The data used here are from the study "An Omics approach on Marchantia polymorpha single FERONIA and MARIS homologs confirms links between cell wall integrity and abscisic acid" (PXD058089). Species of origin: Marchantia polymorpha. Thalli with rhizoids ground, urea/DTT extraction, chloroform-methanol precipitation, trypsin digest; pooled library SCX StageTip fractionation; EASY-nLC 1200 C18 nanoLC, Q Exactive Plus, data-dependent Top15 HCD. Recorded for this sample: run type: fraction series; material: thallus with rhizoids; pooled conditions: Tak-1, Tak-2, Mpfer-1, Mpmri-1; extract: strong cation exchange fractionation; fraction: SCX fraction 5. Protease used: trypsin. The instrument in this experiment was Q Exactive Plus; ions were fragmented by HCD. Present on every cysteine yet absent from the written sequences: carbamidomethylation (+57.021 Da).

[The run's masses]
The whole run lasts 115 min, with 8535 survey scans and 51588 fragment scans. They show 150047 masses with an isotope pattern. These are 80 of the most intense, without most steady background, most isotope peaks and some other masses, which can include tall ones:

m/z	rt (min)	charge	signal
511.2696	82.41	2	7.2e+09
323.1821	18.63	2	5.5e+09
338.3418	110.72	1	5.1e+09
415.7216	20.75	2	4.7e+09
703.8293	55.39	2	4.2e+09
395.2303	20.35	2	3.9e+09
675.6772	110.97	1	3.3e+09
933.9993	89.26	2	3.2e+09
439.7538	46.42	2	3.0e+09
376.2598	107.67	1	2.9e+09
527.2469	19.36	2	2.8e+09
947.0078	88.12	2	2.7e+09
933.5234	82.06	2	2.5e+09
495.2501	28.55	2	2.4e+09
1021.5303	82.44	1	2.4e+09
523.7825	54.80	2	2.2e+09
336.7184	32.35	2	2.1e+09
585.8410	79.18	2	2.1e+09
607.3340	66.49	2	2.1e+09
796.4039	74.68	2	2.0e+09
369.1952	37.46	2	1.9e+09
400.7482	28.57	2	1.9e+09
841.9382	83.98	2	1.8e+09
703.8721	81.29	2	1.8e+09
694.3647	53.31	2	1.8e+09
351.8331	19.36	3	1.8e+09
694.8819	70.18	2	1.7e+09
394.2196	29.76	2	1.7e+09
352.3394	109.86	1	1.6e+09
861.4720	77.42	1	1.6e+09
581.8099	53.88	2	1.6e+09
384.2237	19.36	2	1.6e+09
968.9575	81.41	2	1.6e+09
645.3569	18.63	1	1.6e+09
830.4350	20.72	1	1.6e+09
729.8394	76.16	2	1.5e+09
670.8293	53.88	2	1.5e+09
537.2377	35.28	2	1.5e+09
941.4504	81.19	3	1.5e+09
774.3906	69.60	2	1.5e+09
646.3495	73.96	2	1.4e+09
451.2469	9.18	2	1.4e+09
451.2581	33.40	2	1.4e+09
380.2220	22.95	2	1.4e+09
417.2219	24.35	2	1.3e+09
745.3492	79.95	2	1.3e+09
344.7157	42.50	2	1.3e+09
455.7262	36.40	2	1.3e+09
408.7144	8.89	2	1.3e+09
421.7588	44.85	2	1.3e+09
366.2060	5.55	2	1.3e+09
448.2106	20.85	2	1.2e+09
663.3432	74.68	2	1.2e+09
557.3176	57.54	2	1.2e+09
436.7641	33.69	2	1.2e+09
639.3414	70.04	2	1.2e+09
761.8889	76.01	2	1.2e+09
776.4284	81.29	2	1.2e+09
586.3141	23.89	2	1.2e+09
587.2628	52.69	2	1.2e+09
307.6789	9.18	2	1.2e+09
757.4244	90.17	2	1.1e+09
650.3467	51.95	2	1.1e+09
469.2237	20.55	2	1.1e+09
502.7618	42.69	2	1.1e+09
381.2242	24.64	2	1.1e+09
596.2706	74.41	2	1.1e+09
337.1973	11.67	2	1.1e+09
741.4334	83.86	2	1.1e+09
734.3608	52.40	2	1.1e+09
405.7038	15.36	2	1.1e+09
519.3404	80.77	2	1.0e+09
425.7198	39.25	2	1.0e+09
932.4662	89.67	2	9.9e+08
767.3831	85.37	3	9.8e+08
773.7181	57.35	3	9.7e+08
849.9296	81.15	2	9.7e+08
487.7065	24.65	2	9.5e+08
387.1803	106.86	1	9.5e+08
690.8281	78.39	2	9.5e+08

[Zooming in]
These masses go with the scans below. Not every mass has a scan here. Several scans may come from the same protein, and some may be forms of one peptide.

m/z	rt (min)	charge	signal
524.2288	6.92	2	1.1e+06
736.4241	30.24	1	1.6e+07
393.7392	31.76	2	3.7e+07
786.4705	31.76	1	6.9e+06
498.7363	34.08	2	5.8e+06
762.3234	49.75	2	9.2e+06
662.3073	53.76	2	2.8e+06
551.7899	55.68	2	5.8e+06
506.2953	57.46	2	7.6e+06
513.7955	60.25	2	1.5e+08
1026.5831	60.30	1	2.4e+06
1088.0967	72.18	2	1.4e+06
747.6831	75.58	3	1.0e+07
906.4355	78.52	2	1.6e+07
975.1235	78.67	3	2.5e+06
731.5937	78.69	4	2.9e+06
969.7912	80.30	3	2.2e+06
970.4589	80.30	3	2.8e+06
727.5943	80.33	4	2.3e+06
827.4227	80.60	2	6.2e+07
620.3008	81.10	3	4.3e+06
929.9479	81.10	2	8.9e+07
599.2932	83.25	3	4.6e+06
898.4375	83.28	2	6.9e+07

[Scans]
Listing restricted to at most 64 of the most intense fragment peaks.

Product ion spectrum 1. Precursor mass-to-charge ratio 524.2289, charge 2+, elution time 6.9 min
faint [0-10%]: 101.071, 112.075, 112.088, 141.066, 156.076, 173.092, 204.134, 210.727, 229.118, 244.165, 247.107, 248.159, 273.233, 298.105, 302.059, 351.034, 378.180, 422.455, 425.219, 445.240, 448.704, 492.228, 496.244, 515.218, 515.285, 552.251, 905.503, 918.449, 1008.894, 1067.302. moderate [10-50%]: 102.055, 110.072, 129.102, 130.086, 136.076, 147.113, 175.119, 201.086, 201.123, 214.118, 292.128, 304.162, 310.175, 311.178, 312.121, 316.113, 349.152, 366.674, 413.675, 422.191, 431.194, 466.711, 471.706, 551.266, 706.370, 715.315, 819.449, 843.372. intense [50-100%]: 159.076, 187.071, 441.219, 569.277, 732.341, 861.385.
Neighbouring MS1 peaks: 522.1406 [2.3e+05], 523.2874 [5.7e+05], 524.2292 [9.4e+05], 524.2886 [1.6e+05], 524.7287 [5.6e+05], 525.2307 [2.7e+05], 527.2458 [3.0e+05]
Fragment ions:
y1 175.12
y2 304.16
y3 441.22
y4 569.28
y5 732.34
y5++ 366.67
y6 861.39
y6++ 431.19
y7++ 466.71
b2 187.07
b3 316.11
y4-H2O 551.27
y4-NH3 552.25
y5-NH3 715.32
y6-H2O 843.37
y6-H2O++ 422.19
b3-H2O 298.11
a2 159.08
precursor-H2O++ 515.22
int(AE-CO) 173.09
int(AE) 201.09
int(YQ) 292.13
Imm-Q 101.07
Imm-E 102.06
Imm-H 110.07
Imm-R-NH3 112.09
Imm-Y 136.08
Candidate sequences:
1. DAEYQHER	very high
Source protein: Branchpoint-bridging protein (AXG93_3873s1390, A0A176VJT5)

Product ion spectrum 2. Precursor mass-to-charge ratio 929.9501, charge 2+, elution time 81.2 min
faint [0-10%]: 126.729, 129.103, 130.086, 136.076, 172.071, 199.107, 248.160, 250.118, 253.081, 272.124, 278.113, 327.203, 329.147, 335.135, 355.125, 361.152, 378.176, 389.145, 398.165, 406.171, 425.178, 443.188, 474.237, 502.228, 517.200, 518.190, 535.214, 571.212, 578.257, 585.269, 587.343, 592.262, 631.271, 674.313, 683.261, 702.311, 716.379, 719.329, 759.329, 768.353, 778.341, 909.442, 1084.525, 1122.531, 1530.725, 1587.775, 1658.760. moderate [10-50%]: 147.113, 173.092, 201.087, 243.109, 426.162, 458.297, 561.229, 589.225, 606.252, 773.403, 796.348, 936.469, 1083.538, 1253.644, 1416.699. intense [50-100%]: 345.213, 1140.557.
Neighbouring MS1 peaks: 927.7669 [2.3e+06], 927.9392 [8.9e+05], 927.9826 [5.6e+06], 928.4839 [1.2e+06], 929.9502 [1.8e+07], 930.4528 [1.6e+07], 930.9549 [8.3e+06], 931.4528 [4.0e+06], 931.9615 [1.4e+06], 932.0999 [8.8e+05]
Fragment ions:
y1 147.11
y2 248.16
y3 345.21
y4 458.30
y5 587.34
y6 716.38
y7 773.40
y8 936.47
y9 1083.54
y10 1140.56
y11 1253.64
y12 1416.70
y14 1587.78
b2 201.09
b3 272.12
b4 329.15
b5 443.19
b6 606.25
b7 719.33
y1-H2O 129.10
y1-NH3 130.09
y3-H2O 327.20
b5-H2O 425.18
b5-NH3 426.16
b6-NH3 589.23
b7-NH3 702.31
b8-NH3 759.33
a2 173.09
a6 578.26
int(GN) 172.07
int(PT) 199.11
int(AGN) 243.11
int(NY-CO) 250.12
int(NY) 278.11
int(GNY) 335.14
int(AGNY) 406.17
Imm-Y 136.08
Candidate sequences:
1. AEAGNYLGFYGEEIPTK	very high
Source protein: U-box domain-containing protein (Mp_zg00480, A0A679E5V7)

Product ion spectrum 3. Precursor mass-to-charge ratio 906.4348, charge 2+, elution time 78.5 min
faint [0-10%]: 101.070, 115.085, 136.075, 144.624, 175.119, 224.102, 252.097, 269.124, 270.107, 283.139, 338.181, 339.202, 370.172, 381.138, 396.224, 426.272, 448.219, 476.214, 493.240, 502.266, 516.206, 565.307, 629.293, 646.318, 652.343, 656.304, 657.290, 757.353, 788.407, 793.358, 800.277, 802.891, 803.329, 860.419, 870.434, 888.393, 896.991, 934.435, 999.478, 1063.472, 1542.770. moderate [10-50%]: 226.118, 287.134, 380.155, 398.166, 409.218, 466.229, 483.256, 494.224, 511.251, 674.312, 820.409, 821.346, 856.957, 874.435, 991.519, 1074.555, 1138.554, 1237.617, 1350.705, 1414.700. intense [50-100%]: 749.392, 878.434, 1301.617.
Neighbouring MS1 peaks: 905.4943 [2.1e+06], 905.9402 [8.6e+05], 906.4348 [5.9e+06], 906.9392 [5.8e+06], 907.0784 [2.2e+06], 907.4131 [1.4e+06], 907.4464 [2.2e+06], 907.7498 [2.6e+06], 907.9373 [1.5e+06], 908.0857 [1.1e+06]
Fragment ions:
y1 175.12
y2 338.18
y3 409.22
y5 565.31
y6 652.34
y7 749.39
y8 878.43
y9 991.52
y10 1138.55
y11 1301.62
y12 1414.70
y13 1542.77
y14++ 820.41
b3 270.11
b4 398.17
b5 511.25
b6 674.31
b7 821.35
b8 934.44
b9 1063.47
y8-H2O 860.42
y10-CH4SO 1074.56
y11-CH4SO 1237.62
y12-CH4SO 1350.71
y14-CH4SO++ 788.41
b3-H2O 252.10
b4-H2O 380.16
b4-NH3 381.14
b5-H2O 493.24
b5-NH3 494.22
b6-H2O 656.30
b6-NH3 657.29
b7-CH4SO 757.35
b8-CH4SO 870.43
b9-CH4SO 999.48
a4 370.17
a5 483.26
a6 646.32
a7 793.36
precursor-CH4SO++ 874.44
int(PQ) 226.12
int(GPQ) 283.14
int(PQL) 339.20
int(GPQL) 396.22
int(PQLY) 502.27
Imm-Q 101.07
Imm-Y 136.08
Candidate sequences:
1. DGPQLYM(ox)IEPSGVAYR	very high
Source protein: a variant or close relative of U-box domain-containing protein (Mp_zg00480, A0A679E5V7)

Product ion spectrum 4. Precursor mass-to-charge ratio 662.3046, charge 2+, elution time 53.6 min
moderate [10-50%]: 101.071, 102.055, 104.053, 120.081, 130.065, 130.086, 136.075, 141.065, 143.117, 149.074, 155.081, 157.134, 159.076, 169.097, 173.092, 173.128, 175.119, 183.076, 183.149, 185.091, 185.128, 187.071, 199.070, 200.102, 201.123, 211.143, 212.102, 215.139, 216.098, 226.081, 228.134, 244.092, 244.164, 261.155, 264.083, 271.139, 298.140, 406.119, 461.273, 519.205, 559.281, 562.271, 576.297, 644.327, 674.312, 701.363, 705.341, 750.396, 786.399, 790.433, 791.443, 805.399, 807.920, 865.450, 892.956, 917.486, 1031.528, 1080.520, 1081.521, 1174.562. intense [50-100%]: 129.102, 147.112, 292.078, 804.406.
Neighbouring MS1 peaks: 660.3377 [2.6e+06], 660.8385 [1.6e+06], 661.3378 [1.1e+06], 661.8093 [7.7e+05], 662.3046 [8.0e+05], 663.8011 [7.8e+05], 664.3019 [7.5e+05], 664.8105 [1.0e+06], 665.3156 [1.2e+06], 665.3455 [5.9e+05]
Fragment ions:
y1 147.11
y2 261.16
y4 461.27
y5 576.30
y6 705.34
y7 804.41
y8 917.49
y9 1031.53
b2 292.08
b3 406.12
b4 519.21
y1-H2O 129.10
y1-NH3 130.09
y7-H2O 786.40
a2 264.08
Imm-E 102.06
Imm-M 104.05
Candidate sequences:
1. MCNLVEDTVNK at M+1	high
Source protein: Poly A polymerase head domain-containing protein (Mp_4g12610, A0AAF6B987)

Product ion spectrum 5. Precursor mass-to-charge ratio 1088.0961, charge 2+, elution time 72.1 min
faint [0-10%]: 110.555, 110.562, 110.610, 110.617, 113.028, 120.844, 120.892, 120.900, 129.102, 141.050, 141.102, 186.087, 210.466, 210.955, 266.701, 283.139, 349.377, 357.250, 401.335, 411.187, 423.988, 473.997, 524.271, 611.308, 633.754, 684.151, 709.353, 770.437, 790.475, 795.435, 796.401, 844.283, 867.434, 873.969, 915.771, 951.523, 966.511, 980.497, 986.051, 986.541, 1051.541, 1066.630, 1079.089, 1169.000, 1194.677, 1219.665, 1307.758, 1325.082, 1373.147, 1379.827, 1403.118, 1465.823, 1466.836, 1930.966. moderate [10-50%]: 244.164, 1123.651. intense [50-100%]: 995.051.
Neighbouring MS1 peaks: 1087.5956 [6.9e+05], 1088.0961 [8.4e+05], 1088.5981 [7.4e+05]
Fragment ions: nothing assigned
Candidate sequences: none found

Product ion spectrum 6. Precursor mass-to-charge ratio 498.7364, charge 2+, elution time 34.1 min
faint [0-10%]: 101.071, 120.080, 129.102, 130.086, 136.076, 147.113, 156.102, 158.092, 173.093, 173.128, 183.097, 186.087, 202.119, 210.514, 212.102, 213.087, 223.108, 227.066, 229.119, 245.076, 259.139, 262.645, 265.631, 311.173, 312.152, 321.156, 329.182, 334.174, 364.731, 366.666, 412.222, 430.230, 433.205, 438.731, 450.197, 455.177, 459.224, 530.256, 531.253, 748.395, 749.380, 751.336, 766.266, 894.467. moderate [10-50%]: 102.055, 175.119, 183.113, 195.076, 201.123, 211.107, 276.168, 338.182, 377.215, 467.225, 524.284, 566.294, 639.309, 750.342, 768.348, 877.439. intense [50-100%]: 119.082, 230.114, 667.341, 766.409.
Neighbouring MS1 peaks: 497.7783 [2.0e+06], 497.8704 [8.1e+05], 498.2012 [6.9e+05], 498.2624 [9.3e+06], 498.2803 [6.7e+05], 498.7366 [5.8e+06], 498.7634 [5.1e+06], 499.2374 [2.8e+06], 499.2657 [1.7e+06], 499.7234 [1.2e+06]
Fragment ions:
y1 175.12
y2 276.17
y3 377.22
y4 524.28
y4++ 262.65
y5 639.31
y6 768.35
b2 229.12
y1-NH3 158.09
y2-NH3 259.14
y6-H2O 750.34
y6-NH3 751.34
b2-H2O 211.11
b4-H2O 455.18
a1 102.06
a2 201.12
Imm-F 120.08
Candidate sequences:
1. EVEDFTTR	very high
Source protein: Poly A polymerase head domain-containing protein (Mp_4g12610, A0AAF6B987)
Probably co-isolated: TQVTVEYR/2 at m/z 498.26, with b2 230.11, b3 329.18, y2 338.18, b4 430.23, y3 467.23, y4 566.29, y5 667.34, y6 766.41, y7 894.47

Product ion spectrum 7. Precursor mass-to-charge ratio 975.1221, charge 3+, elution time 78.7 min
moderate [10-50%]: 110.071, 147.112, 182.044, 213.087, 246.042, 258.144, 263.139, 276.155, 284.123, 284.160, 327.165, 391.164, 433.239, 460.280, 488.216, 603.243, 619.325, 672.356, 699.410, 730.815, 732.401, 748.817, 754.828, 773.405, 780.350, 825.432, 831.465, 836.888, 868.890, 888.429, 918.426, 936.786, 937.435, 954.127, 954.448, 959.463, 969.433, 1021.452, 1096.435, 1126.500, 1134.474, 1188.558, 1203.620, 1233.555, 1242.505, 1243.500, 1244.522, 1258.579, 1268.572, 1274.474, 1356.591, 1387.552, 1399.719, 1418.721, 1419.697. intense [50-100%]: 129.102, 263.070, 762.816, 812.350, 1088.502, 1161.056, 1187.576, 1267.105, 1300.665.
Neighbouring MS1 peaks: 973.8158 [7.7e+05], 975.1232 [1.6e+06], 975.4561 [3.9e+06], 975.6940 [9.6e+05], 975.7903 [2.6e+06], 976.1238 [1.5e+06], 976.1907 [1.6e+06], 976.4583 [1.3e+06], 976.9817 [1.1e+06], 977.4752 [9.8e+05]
Fragment ions:
y1 147.11
y2 276.16
y4 460.28
y6 672.36
y7 773.41
y8 888.43
y9 959.46
y10 1088.50
y11 1187.58
y12 1300.67
y13 1399.72
y15++ 825.43
y21++ 1161.06
y23++ 1267.11
b2 263.07
b3 391.16
b4 488.22
b5 603.24
b11 1274.47
b12 1387.55
b13++ 762.82
b14++ 812.35
b15++ 868.89
b16++ 918.43
b20++ 1126.50
y1-H2O 129.10
y2-H2O 258.14
y23-NH3++ 1258.58
b3-CH4SO 327.17
int(PD) 213.09
int(PDA) 284.12
Imm-H 110.07
Candidate sequences:
1. DM(ox)KPDPSENEDLHVLVEADTPDALEK	very high
Source protein: Branchpoint-bridging protein (AXG93_3873s1390, A0A176VJT5)

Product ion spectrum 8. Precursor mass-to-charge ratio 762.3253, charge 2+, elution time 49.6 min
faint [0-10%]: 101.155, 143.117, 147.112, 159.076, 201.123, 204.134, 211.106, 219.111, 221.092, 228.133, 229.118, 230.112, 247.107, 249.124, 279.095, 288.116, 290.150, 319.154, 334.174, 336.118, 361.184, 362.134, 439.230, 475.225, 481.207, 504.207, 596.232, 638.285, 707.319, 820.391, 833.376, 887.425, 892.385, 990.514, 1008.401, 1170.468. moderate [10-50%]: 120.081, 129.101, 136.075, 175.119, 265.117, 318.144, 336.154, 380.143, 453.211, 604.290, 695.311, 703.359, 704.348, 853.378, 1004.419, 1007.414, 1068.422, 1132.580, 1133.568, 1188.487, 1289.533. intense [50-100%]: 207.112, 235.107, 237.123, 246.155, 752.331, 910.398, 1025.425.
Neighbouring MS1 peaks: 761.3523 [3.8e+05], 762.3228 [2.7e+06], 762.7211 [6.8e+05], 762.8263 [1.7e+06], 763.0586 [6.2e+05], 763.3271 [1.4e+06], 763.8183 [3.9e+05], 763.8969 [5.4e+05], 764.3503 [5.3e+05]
Fragment ions:
y1 175.12
y2 246.16
y3 361.18
y4 475.23
y5 638.29
y6 695.31
y7 752.33
y8 853.38
y9 910.40
y10 1025.43
y11 1188.49
y12 1289.53
b2 235.11
b3 336.15
y9-H2O 892.39
y10-H2O 1007.41
y10-NH3 1008.40
y10-H2O++ 504.21
y11-H2O 1170.47
b3-H2O 318.14
b4-H2O 481.21
b5-H2O 596.23
a2 207.11
int(GT) 159.08
int(GY) 221.09
int(TY-CO) 237.12
int(TY-H2O) 247.11
int(FT) 249.12
int(TY) 265.12
int(YD) 279.10
int(YDG) 336.12
int(TYD-H2O) 362.13
int(TYD) 380.14
Imm-F 120.08
Imm-Y 136.08
Candidate sequences:
1. SFTYDGTGGYNDAR	very high
Source protein: Branchpoint-bridging protein (AXG93_3873s1390, A0A176VJT5)

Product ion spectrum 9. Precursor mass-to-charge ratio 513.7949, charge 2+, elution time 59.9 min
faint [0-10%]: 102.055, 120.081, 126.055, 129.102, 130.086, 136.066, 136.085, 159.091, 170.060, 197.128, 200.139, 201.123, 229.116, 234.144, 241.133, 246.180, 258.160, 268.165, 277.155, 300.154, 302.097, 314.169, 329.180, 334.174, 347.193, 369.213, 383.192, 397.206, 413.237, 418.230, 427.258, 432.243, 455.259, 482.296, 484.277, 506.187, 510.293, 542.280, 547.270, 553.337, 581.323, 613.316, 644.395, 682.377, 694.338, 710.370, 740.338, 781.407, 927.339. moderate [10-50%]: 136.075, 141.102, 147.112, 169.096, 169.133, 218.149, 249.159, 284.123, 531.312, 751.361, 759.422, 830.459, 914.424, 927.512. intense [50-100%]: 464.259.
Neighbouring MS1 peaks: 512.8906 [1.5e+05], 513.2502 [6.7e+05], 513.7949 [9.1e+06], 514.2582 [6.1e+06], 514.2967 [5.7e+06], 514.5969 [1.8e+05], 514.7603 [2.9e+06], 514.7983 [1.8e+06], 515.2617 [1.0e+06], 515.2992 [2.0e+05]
Fragment ions:
y1 147.11
y2 218.15
y3 347.19
y4 418.23
y5 531.31
y6 644.40
y7 759.42
y8 830.46
y9 927.51
y9++ 464.26
b2 197.13
b3 268.17
b4 383.19
y1-H2O 129.10
y1-NH3 130.09
y2-H2O 200.14
y2-NH3 201.12
y3-H2O 329.18
a2 169.13
int(PA-CO) 141.10
int(PA) 169.10
int(DL) 229.12
int(PAD) 284.12
int(ADL) 300.15
int(LAE) 314.17
int(PADL) 397.21
int(ADLL) 413.24
int(PADLL) 510.29
Imm-E 102.06
Candidate sequences:
1. VPADLLAEAK	very high
Source protein: U-box domain-containing protein (Mp_zg00480, A0A679E5V7)
Probably co-isolated: IYGFDGEVK/2 at m/z 514.26, with y2 246.18, b2 277.16, b3 334.17, y4 432.24, y5 547.27, y6 694.34, y7 751.36, y8 914.42

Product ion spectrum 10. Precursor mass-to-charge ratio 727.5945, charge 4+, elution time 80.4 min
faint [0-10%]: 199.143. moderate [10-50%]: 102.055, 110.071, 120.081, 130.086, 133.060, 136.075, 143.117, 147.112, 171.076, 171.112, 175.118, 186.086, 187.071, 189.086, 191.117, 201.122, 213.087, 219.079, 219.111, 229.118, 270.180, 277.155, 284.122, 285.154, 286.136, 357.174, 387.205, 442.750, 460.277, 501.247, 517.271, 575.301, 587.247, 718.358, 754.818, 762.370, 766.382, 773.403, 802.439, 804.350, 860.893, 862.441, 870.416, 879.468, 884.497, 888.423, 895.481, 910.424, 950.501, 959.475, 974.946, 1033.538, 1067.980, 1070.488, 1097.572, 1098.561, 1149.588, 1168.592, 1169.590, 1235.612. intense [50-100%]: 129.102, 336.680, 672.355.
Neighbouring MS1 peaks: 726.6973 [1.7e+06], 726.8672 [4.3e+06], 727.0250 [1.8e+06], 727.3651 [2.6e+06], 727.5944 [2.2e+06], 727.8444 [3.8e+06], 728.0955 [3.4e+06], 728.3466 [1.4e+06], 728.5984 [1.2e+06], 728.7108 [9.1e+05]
Compared with scan 7, the neutral mass is about 16.00 Da lighter. Shared peaks include scan 7's y1, y4, y6, y7, y8 and y9. Shifted by that mass, divided by the ion's charge: scan 7's b5 to 587.25, b13++ to 754.82, b14++ to 804.35, b15++ to 860.89, b16++ to 910.42.
Fragment ions:
y1 147.11
y4 460.28
y5 575.30
y6 672.36
y6++ 336.68
y7 773.40
y7++ 387.21
y8 888.42
y9 959.48
b5 587.25
b13++ 754.82
b14++ 804.35
b15++ 860.89
b16++ 910.42
b17++ 974.95
b19++ 1067.98
y1-H2O 129.10
y1-NH3 130.09
y8-H2O 870.42
y10-H2O 1070.49
a2 219.08
int(AD) 187.07
int(DL-CO) 201.12
int(PD) 213.09
int(DL) 229.12
int(PDA) 284.12
Imm-E 102.06
Imm-H 110.07
Candidate sequences:
1. DMKPDPSENEDLHVLVEADTPDALEK	high
Source protein: Branchpoint-bridging protein (AXG93_3873s1390, A0A176VJT5)

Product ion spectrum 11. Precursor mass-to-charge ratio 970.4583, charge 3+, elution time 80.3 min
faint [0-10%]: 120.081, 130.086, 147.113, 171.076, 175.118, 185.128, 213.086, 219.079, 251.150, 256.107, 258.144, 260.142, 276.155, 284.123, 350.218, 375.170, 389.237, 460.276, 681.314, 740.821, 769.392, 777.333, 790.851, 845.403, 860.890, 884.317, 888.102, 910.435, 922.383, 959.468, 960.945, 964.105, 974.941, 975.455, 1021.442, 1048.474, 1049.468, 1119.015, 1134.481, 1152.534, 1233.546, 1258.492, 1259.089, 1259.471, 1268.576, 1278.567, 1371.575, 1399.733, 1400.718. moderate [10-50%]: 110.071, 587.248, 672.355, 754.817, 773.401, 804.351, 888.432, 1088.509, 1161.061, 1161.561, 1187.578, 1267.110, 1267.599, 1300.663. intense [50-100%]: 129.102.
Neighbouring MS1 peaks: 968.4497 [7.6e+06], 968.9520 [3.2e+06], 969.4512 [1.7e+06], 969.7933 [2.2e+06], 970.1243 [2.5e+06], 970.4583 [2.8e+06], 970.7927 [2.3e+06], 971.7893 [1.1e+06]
Fragment ions:
y1 147.11
y2 276.16
y3 389.24
y4 460.28
y6 672.36
y7 773.40
y8 888.43
y9 959.47
y10 1088.51
y11 1187.58
y12 1300.66
y13 1399.73
y21++ 1161.06
y23++ 1267.11
b3 375.17
b5 587.25
b11 1258.49
b12 1371.58
b13++ 754.82
b14++ 804.35
b15++ 860.89
b16++ 910.44
b17++ 974.94
y1-H2O 129.10
y1-NH3 130.09
y2-H2O 258.14
y21-NH3++ 1152.53
a2 219.08
precursor-NH3+++ 964.11
int(AL) 185.13
int(PD) 213.09
int(LH) 251.15
int(MK) 260.14
int(PDA) 284.12
int(LHV) 350.22
Imm-H 110.07
y21++ M+1 1161.56
Candidate sequences:
1. DMKPDPSENEDLHVLVEADTPDALEK at M+2	very high
Source protein: Branchpoint-bridging protein (AXG93_3873s1390, A0A176VJT5)

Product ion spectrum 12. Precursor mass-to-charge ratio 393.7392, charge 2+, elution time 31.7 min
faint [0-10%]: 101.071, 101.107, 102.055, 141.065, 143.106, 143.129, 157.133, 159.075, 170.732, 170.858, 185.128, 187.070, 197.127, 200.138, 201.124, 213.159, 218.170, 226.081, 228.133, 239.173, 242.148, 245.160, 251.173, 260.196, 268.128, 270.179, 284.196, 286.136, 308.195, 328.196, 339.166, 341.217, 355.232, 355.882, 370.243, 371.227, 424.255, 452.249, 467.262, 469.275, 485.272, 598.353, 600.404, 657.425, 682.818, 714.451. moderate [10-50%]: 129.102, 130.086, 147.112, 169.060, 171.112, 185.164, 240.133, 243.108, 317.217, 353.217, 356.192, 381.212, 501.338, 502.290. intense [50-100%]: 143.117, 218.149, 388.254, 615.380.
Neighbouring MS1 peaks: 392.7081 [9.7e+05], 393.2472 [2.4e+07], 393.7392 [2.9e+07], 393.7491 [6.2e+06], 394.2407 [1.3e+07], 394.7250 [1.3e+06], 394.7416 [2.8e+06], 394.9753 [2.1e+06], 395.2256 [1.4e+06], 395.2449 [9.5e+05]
Fragment ions:
y1 147.11
y2 218.15
y3 317.22
y4 388.25
y5 501.34
y5++ 251.17
y6 600.40
y7 657.43
b2 187.07
b3 286.14
y1-H2O 129.10
y1-NH3 130.09
y2-H2O 200.14
y2-NH3 201.12
y4-H2O 370.24
y4-NH3 371.23
b2-H2O 169.06
b3-H2O 268.13
b4-H2O 381.21
b5-H2O 452.25
a1 102.06
a2 159.08
int(AV-CO) 143.12
int(IA-CO) 157.13
int(AV) 171.11
int(IA) 185.13
int(VI-CO) 185.16
int(VI) 213.16
int(AVA) 242.15
int(GVI) 270.18
int(VIA) 284.20
int(GVIA) 341.22
int(IAVA) 355.23
Imm-K 101.11
Candidate sequences:
1. EGVIAVAK	very high
Source protein: U-box domain-containing protein (Mp_zg00480, A0A679E5V7)

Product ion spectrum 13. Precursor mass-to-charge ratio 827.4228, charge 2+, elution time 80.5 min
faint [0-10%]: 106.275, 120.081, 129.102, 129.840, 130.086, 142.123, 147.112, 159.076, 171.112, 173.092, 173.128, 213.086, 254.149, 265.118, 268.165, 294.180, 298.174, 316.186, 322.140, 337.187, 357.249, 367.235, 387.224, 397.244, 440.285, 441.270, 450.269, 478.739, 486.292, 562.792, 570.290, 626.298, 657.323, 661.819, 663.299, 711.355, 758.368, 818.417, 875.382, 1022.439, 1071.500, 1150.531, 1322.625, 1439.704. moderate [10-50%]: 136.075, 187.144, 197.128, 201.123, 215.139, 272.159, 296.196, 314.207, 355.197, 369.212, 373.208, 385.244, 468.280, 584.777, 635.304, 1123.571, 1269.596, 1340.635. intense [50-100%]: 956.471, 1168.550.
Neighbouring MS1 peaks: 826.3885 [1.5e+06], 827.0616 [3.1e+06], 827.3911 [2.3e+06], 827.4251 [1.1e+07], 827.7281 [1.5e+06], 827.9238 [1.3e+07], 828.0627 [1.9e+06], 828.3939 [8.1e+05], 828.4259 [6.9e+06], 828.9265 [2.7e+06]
Fragment ions:
y1 147.11
y2 294.18
y4 570.29
y5 657.32
y6 758.37
y8 956.47
y8++ 478.74
y9 1071.50
y10 1168.55
y10++ 584.78
y11 1269.60
y11++ 635.30
y12 1340.64
y13 1439.70
b2 215.14
b3 314.21
b4 385.24
b5 486.29
y1-H2O 129.10
y1-NH3 130.09
y10-H2O 1150.53
y11-H2O++ 626.30
y12-H2O 1322.63
y12-H2O++ 661.82
y13-H2O++ 711.36
b2-H2O 197.13
b3-H2O 296.20
b4-H2O 367.24
b5-H2O 468.28
a2 187.14
a4 357.25
precursor-H2O++ 818.42
int(VA) 171.11
int(AT) 173.09
int(TV-CO) 173.13
int(TV) 201.12
int(PD) 213.09
int(TVA-H2O) 254.15
int(TVA) 272.16
int(VATP) 369.21
int(TVAT) 373.21
int(PTTSFE) 663.30
Imm-F 120.08
Candidate sequences:
1. ITVATPDPTTSFEFK	very high
Source protein: Clathrin adaptor alpha/beta/gamma-adaptin appendage Ig-like subdomain domain-containing protein (AXG93_4102s1020, A0A176VW45)

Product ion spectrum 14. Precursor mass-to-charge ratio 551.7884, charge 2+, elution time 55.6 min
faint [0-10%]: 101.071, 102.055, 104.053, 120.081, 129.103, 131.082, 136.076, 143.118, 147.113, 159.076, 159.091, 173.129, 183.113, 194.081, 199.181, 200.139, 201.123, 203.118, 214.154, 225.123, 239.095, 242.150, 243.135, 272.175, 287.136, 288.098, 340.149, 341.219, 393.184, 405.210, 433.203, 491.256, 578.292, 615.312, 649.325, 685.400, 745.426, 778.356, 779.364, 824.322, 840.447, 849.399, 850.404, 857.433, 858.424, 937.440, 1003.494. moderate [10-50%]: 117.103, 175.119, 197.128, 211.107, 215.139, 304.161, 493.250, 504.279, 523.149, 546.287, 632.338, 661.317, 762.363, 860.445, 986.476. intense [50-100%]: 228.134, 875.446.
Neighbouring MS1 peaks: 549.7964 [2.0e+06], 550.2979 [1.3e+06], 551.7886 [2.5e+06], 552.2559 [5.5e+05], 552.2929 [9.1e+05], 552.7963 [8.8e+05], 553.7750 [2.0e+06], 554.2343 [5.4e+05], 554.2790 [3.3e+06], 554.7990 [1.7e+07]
Fragment ions:
y1 175.12
y2 304.16
y3 433.20
y4 546.29
y5 661.32
y6 762.36
y7 875.45
b2 228.13
b3 341.22
y2-NH3 287.14
y7-H2O 857.43
y7-NH3 858.42
y8-NH3 986.48
y8-H2O++ 493.25
b2-NH3 211.11
a2 200.14
int(LT-H2O) 197.13
int(QL-CO) 214.15
int(LT) 215.14
int(LE-H2O) 225.12
int(QL) 242.15
int(LE) 243.14
Imm-Q 101.07
Imm-E 102.06
Candidate sequences:
1. VQLTDLEER	very high
Source protein: Poly A polymerase head domain-containing protein (Mp_4g12610, A0AAF6B987)

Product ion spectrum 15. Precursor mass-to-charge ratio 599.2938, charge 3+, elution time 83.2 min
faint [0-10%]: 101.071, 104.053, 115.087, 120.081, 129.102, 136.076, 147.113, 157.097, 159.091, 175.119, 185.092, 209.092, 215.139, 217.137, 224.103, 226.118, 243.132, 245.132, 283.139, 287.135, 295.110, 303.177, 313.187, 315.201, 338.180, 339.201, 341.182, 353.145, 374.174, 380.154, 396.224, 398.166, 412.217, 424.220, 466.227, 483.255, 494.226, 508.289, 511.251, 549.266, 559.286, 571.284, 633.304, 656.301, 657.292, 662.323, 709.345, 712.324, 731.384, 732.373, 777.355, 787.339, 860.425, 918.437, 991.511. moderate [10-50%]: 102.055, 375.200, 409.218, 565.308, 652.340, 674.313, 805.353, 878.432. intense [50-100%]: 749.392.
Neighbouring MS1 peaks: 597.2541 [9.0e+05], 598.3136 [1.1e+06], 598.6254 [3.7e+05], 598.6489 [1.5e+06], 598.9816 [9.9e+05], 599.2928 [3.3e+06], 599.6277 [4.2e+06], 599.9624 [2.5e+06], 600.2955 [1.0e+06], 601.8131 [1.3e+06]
Against scan 3, this peptide measures about 16.00 Da lighter. Recurring here: scan 3's y1, y2, y3, y5, y6, y7, y8 and y9. Shifted by that mass: that scan's b7 to 805.35, b8 to 918.44.
Fragment ions:
y1 175.12
y2 338.18
y3 409.22
y4 508.29
y5 565.31
y6 652.34
y7 749.39
y7++ 375.20
y8 878.43
y9 991.51
b4 398.17
b5 511.25
b6 674.31
b7 805.35
b8 918.44
y7-H2O 731.38
y7-NH3 732.37
y8-H2O 860.43
b4-H2O 380.15
b5-NH3 494.23
b6-H2O 656.30
b6-NH3 657.29
b7-H2O 787.34
a5 483.26
a7 777.36
int(GV-CO) 129.10
int(GV) 157.10
int(PS) 185.09
int(IE-CO) 215.14
int(MI-CO) 217.14
int(PQ) 226.12
int(IE) 243.13
int(MI) 245.13
int(GPQ) 283.14
int(YM) 295.11
int(PQL) 339.20
int(PSGV) 341.18
int(MIE) 374.17
int(GPQL) 396.22
int(PSGVA) 412.22
int(PQLYM) 633.30
Imm-Q 101.07
Imm-E 102.06
Imm-M 104.05
Imm-Y 136.08
Candidate sequences:
1. DGPQLYMIEPSGVAYR	very high
Source protein: a variant or close relative of U-box domain-containing protein (Mp_zg00480, A0A679E5V7)

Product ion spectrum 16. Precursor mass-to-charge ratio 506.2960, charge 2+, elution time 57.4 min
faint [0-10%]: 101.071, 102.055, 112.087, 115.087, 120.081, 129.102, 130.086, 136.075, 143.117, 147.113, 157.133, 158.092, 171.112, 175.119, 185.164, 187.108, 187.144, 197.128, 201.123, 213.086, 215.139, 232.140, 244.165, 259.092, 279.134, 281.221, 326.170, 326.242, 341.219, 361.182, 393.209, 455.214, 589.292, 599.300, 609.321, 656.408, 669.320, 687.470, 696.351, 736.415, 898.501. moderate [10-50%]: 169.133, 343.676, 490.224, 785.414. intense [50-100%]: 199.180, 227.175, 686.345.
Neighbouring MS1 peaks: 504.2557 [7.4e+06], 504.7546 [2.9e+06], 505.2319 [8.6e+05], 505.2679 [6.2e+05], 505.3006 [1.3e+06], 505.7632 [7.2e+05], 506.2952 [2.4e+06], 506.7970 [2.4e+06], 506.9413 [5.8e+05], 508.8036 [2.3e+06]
Fragment ions:
y1 175.12
y2 232.14
y3 361.18
y4 490.22
y5 589.29
y6 686.35
y6++ 343.68
y7 785.41
y7++ 393.21
y8 898.50
b2 227.18
b3 326.24
y1-NH3 158.09
y6-NH3 669.32
a2 199.18
int(VP-CO) 169.13
int(VP) 197.13
int(EE) 259.09
int(PVE) 326.17
int(PVEE) 455.21
Imm-E 102.06
Imm-R-NH3 112.09
Candidate sequences:
1. LLVPVEEGR	very high
Source protein: Branchpoint-bridging protein (AXG93_3873s1390, A0A176VJT5)

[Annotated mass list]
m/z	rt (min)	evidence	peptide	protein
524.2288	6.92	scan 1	DAEYQHER	Branchpoint-bridging protein (A0A176VJT5)
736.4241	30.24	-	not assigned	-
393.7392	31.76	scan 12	EGVIAVAK	U-box domain-containing protein (A0A679E5V7)
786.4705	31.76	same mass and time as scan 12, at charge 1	EGVIAVAK	U-box domain-containing protein (A0A679E5V7)
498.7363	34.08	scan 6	EVEDFTTR	Poly A polymerase head domain-containing protein (A0AAF6B987)
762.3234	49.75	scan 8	SFTYDGTGGYNDAR	Branchpoint-bridging protein (A0A176VJT5)
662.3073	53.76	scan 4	MCNLVEDTVNK at M+1	Poly A polymerase head domain-containing protein (A0AAF6B987)
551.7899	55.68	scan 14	VQLTDLEER	Poly A polymerase head domain-containing protein (A0AAF6B987)
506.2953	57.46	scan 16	LLVPVEEGR	Branchpoint-bridging protein (A0A176VJT5)
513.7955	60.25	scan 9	VPADLLAEAK	U-box domain-containing protein (A0A679E5V7)
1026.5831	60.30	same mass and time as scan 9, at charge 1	VPADLLAEAK	U-box domain-containing protein (A0A679E5V7)
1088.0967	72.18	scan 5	not assigned	-
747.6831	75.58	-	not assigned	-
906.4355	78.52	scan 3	DGPQLYM(ox)IEPSGVAYR	a variant or close relative of U-box domain-containing protein (A0A679E5V7)
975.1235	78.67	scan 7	DM(ox)KPDPSENEDLHVLVEADTPDALEK	Branchpoint-bridging protein (A0A176VJT5)
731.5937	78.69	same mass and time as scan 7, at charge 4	DM(ox)KPDPSENEDLHVLVEADTPDALEK	Branchpoint-bridging protein (A0A176VJT5)
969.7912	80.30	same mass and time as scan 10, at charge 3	DMKPDPSENEDLHVLVEADTPDALEK	Branchpoint-bridging protein (A0A176VJT5)
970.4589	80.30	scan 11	DMKPDPSENEDLHVLVEADTPDALEK at M+2	Branchpoint-bridging protein (A0A176VJT5)
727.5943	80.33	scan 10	DMKPDPSENEDLHVLVEADTPDALEK	Branchpoint-bridging protein (A0A176VJT5)
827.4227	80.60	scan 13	ITVATPDPTTSFEFK	Clathrin adaptor alpha/beta/gamma-adaptin appendage Ig-like subdomain domain-containing protein (A0A176VW45)
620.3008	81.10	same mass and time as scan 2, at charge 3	AEAGNYLGFYGEEIPTK	U-box domain-containing protein (A0A679E5V7)
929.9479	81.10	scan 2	AEAGNYLGFYGEEIPTK	U-box domain-containing protein (A0A679E5V7)
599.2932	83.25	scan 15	DGPQLYMIEPSGVAYR	a variant or close relative of U-box domain-containing protein (A0A679E5V7)
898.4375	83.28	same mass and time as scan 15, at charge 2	DGPQLYMIEPSGVAYR	a variant or close relative of U-box domain-containing protein (A0A679E5V7)

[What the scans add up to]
- Scans 1, 7, 8, 10, 11 and 16: 4 peptides of Branchpoint-bridging protein (AXG93_3873s1390, A0A176VJT5). These scans cover residues 101-108, 137-150, 405-430 and 438-446 of its 1041 residues.
- Scans 2, 3, 9, 12 and 15: 4 peptides of U-box domain-containing protein (Mp_zg00480, A0A679E5V7) or of its close relatives.
- Scans 4, 6 and 14: 3 peptides of Poly A polymerase head domain-containing protein (Mp_4g12610, A0AAF6B987). These scans cover residues 97-105, 243-250 and 537-547 of its 613 residues.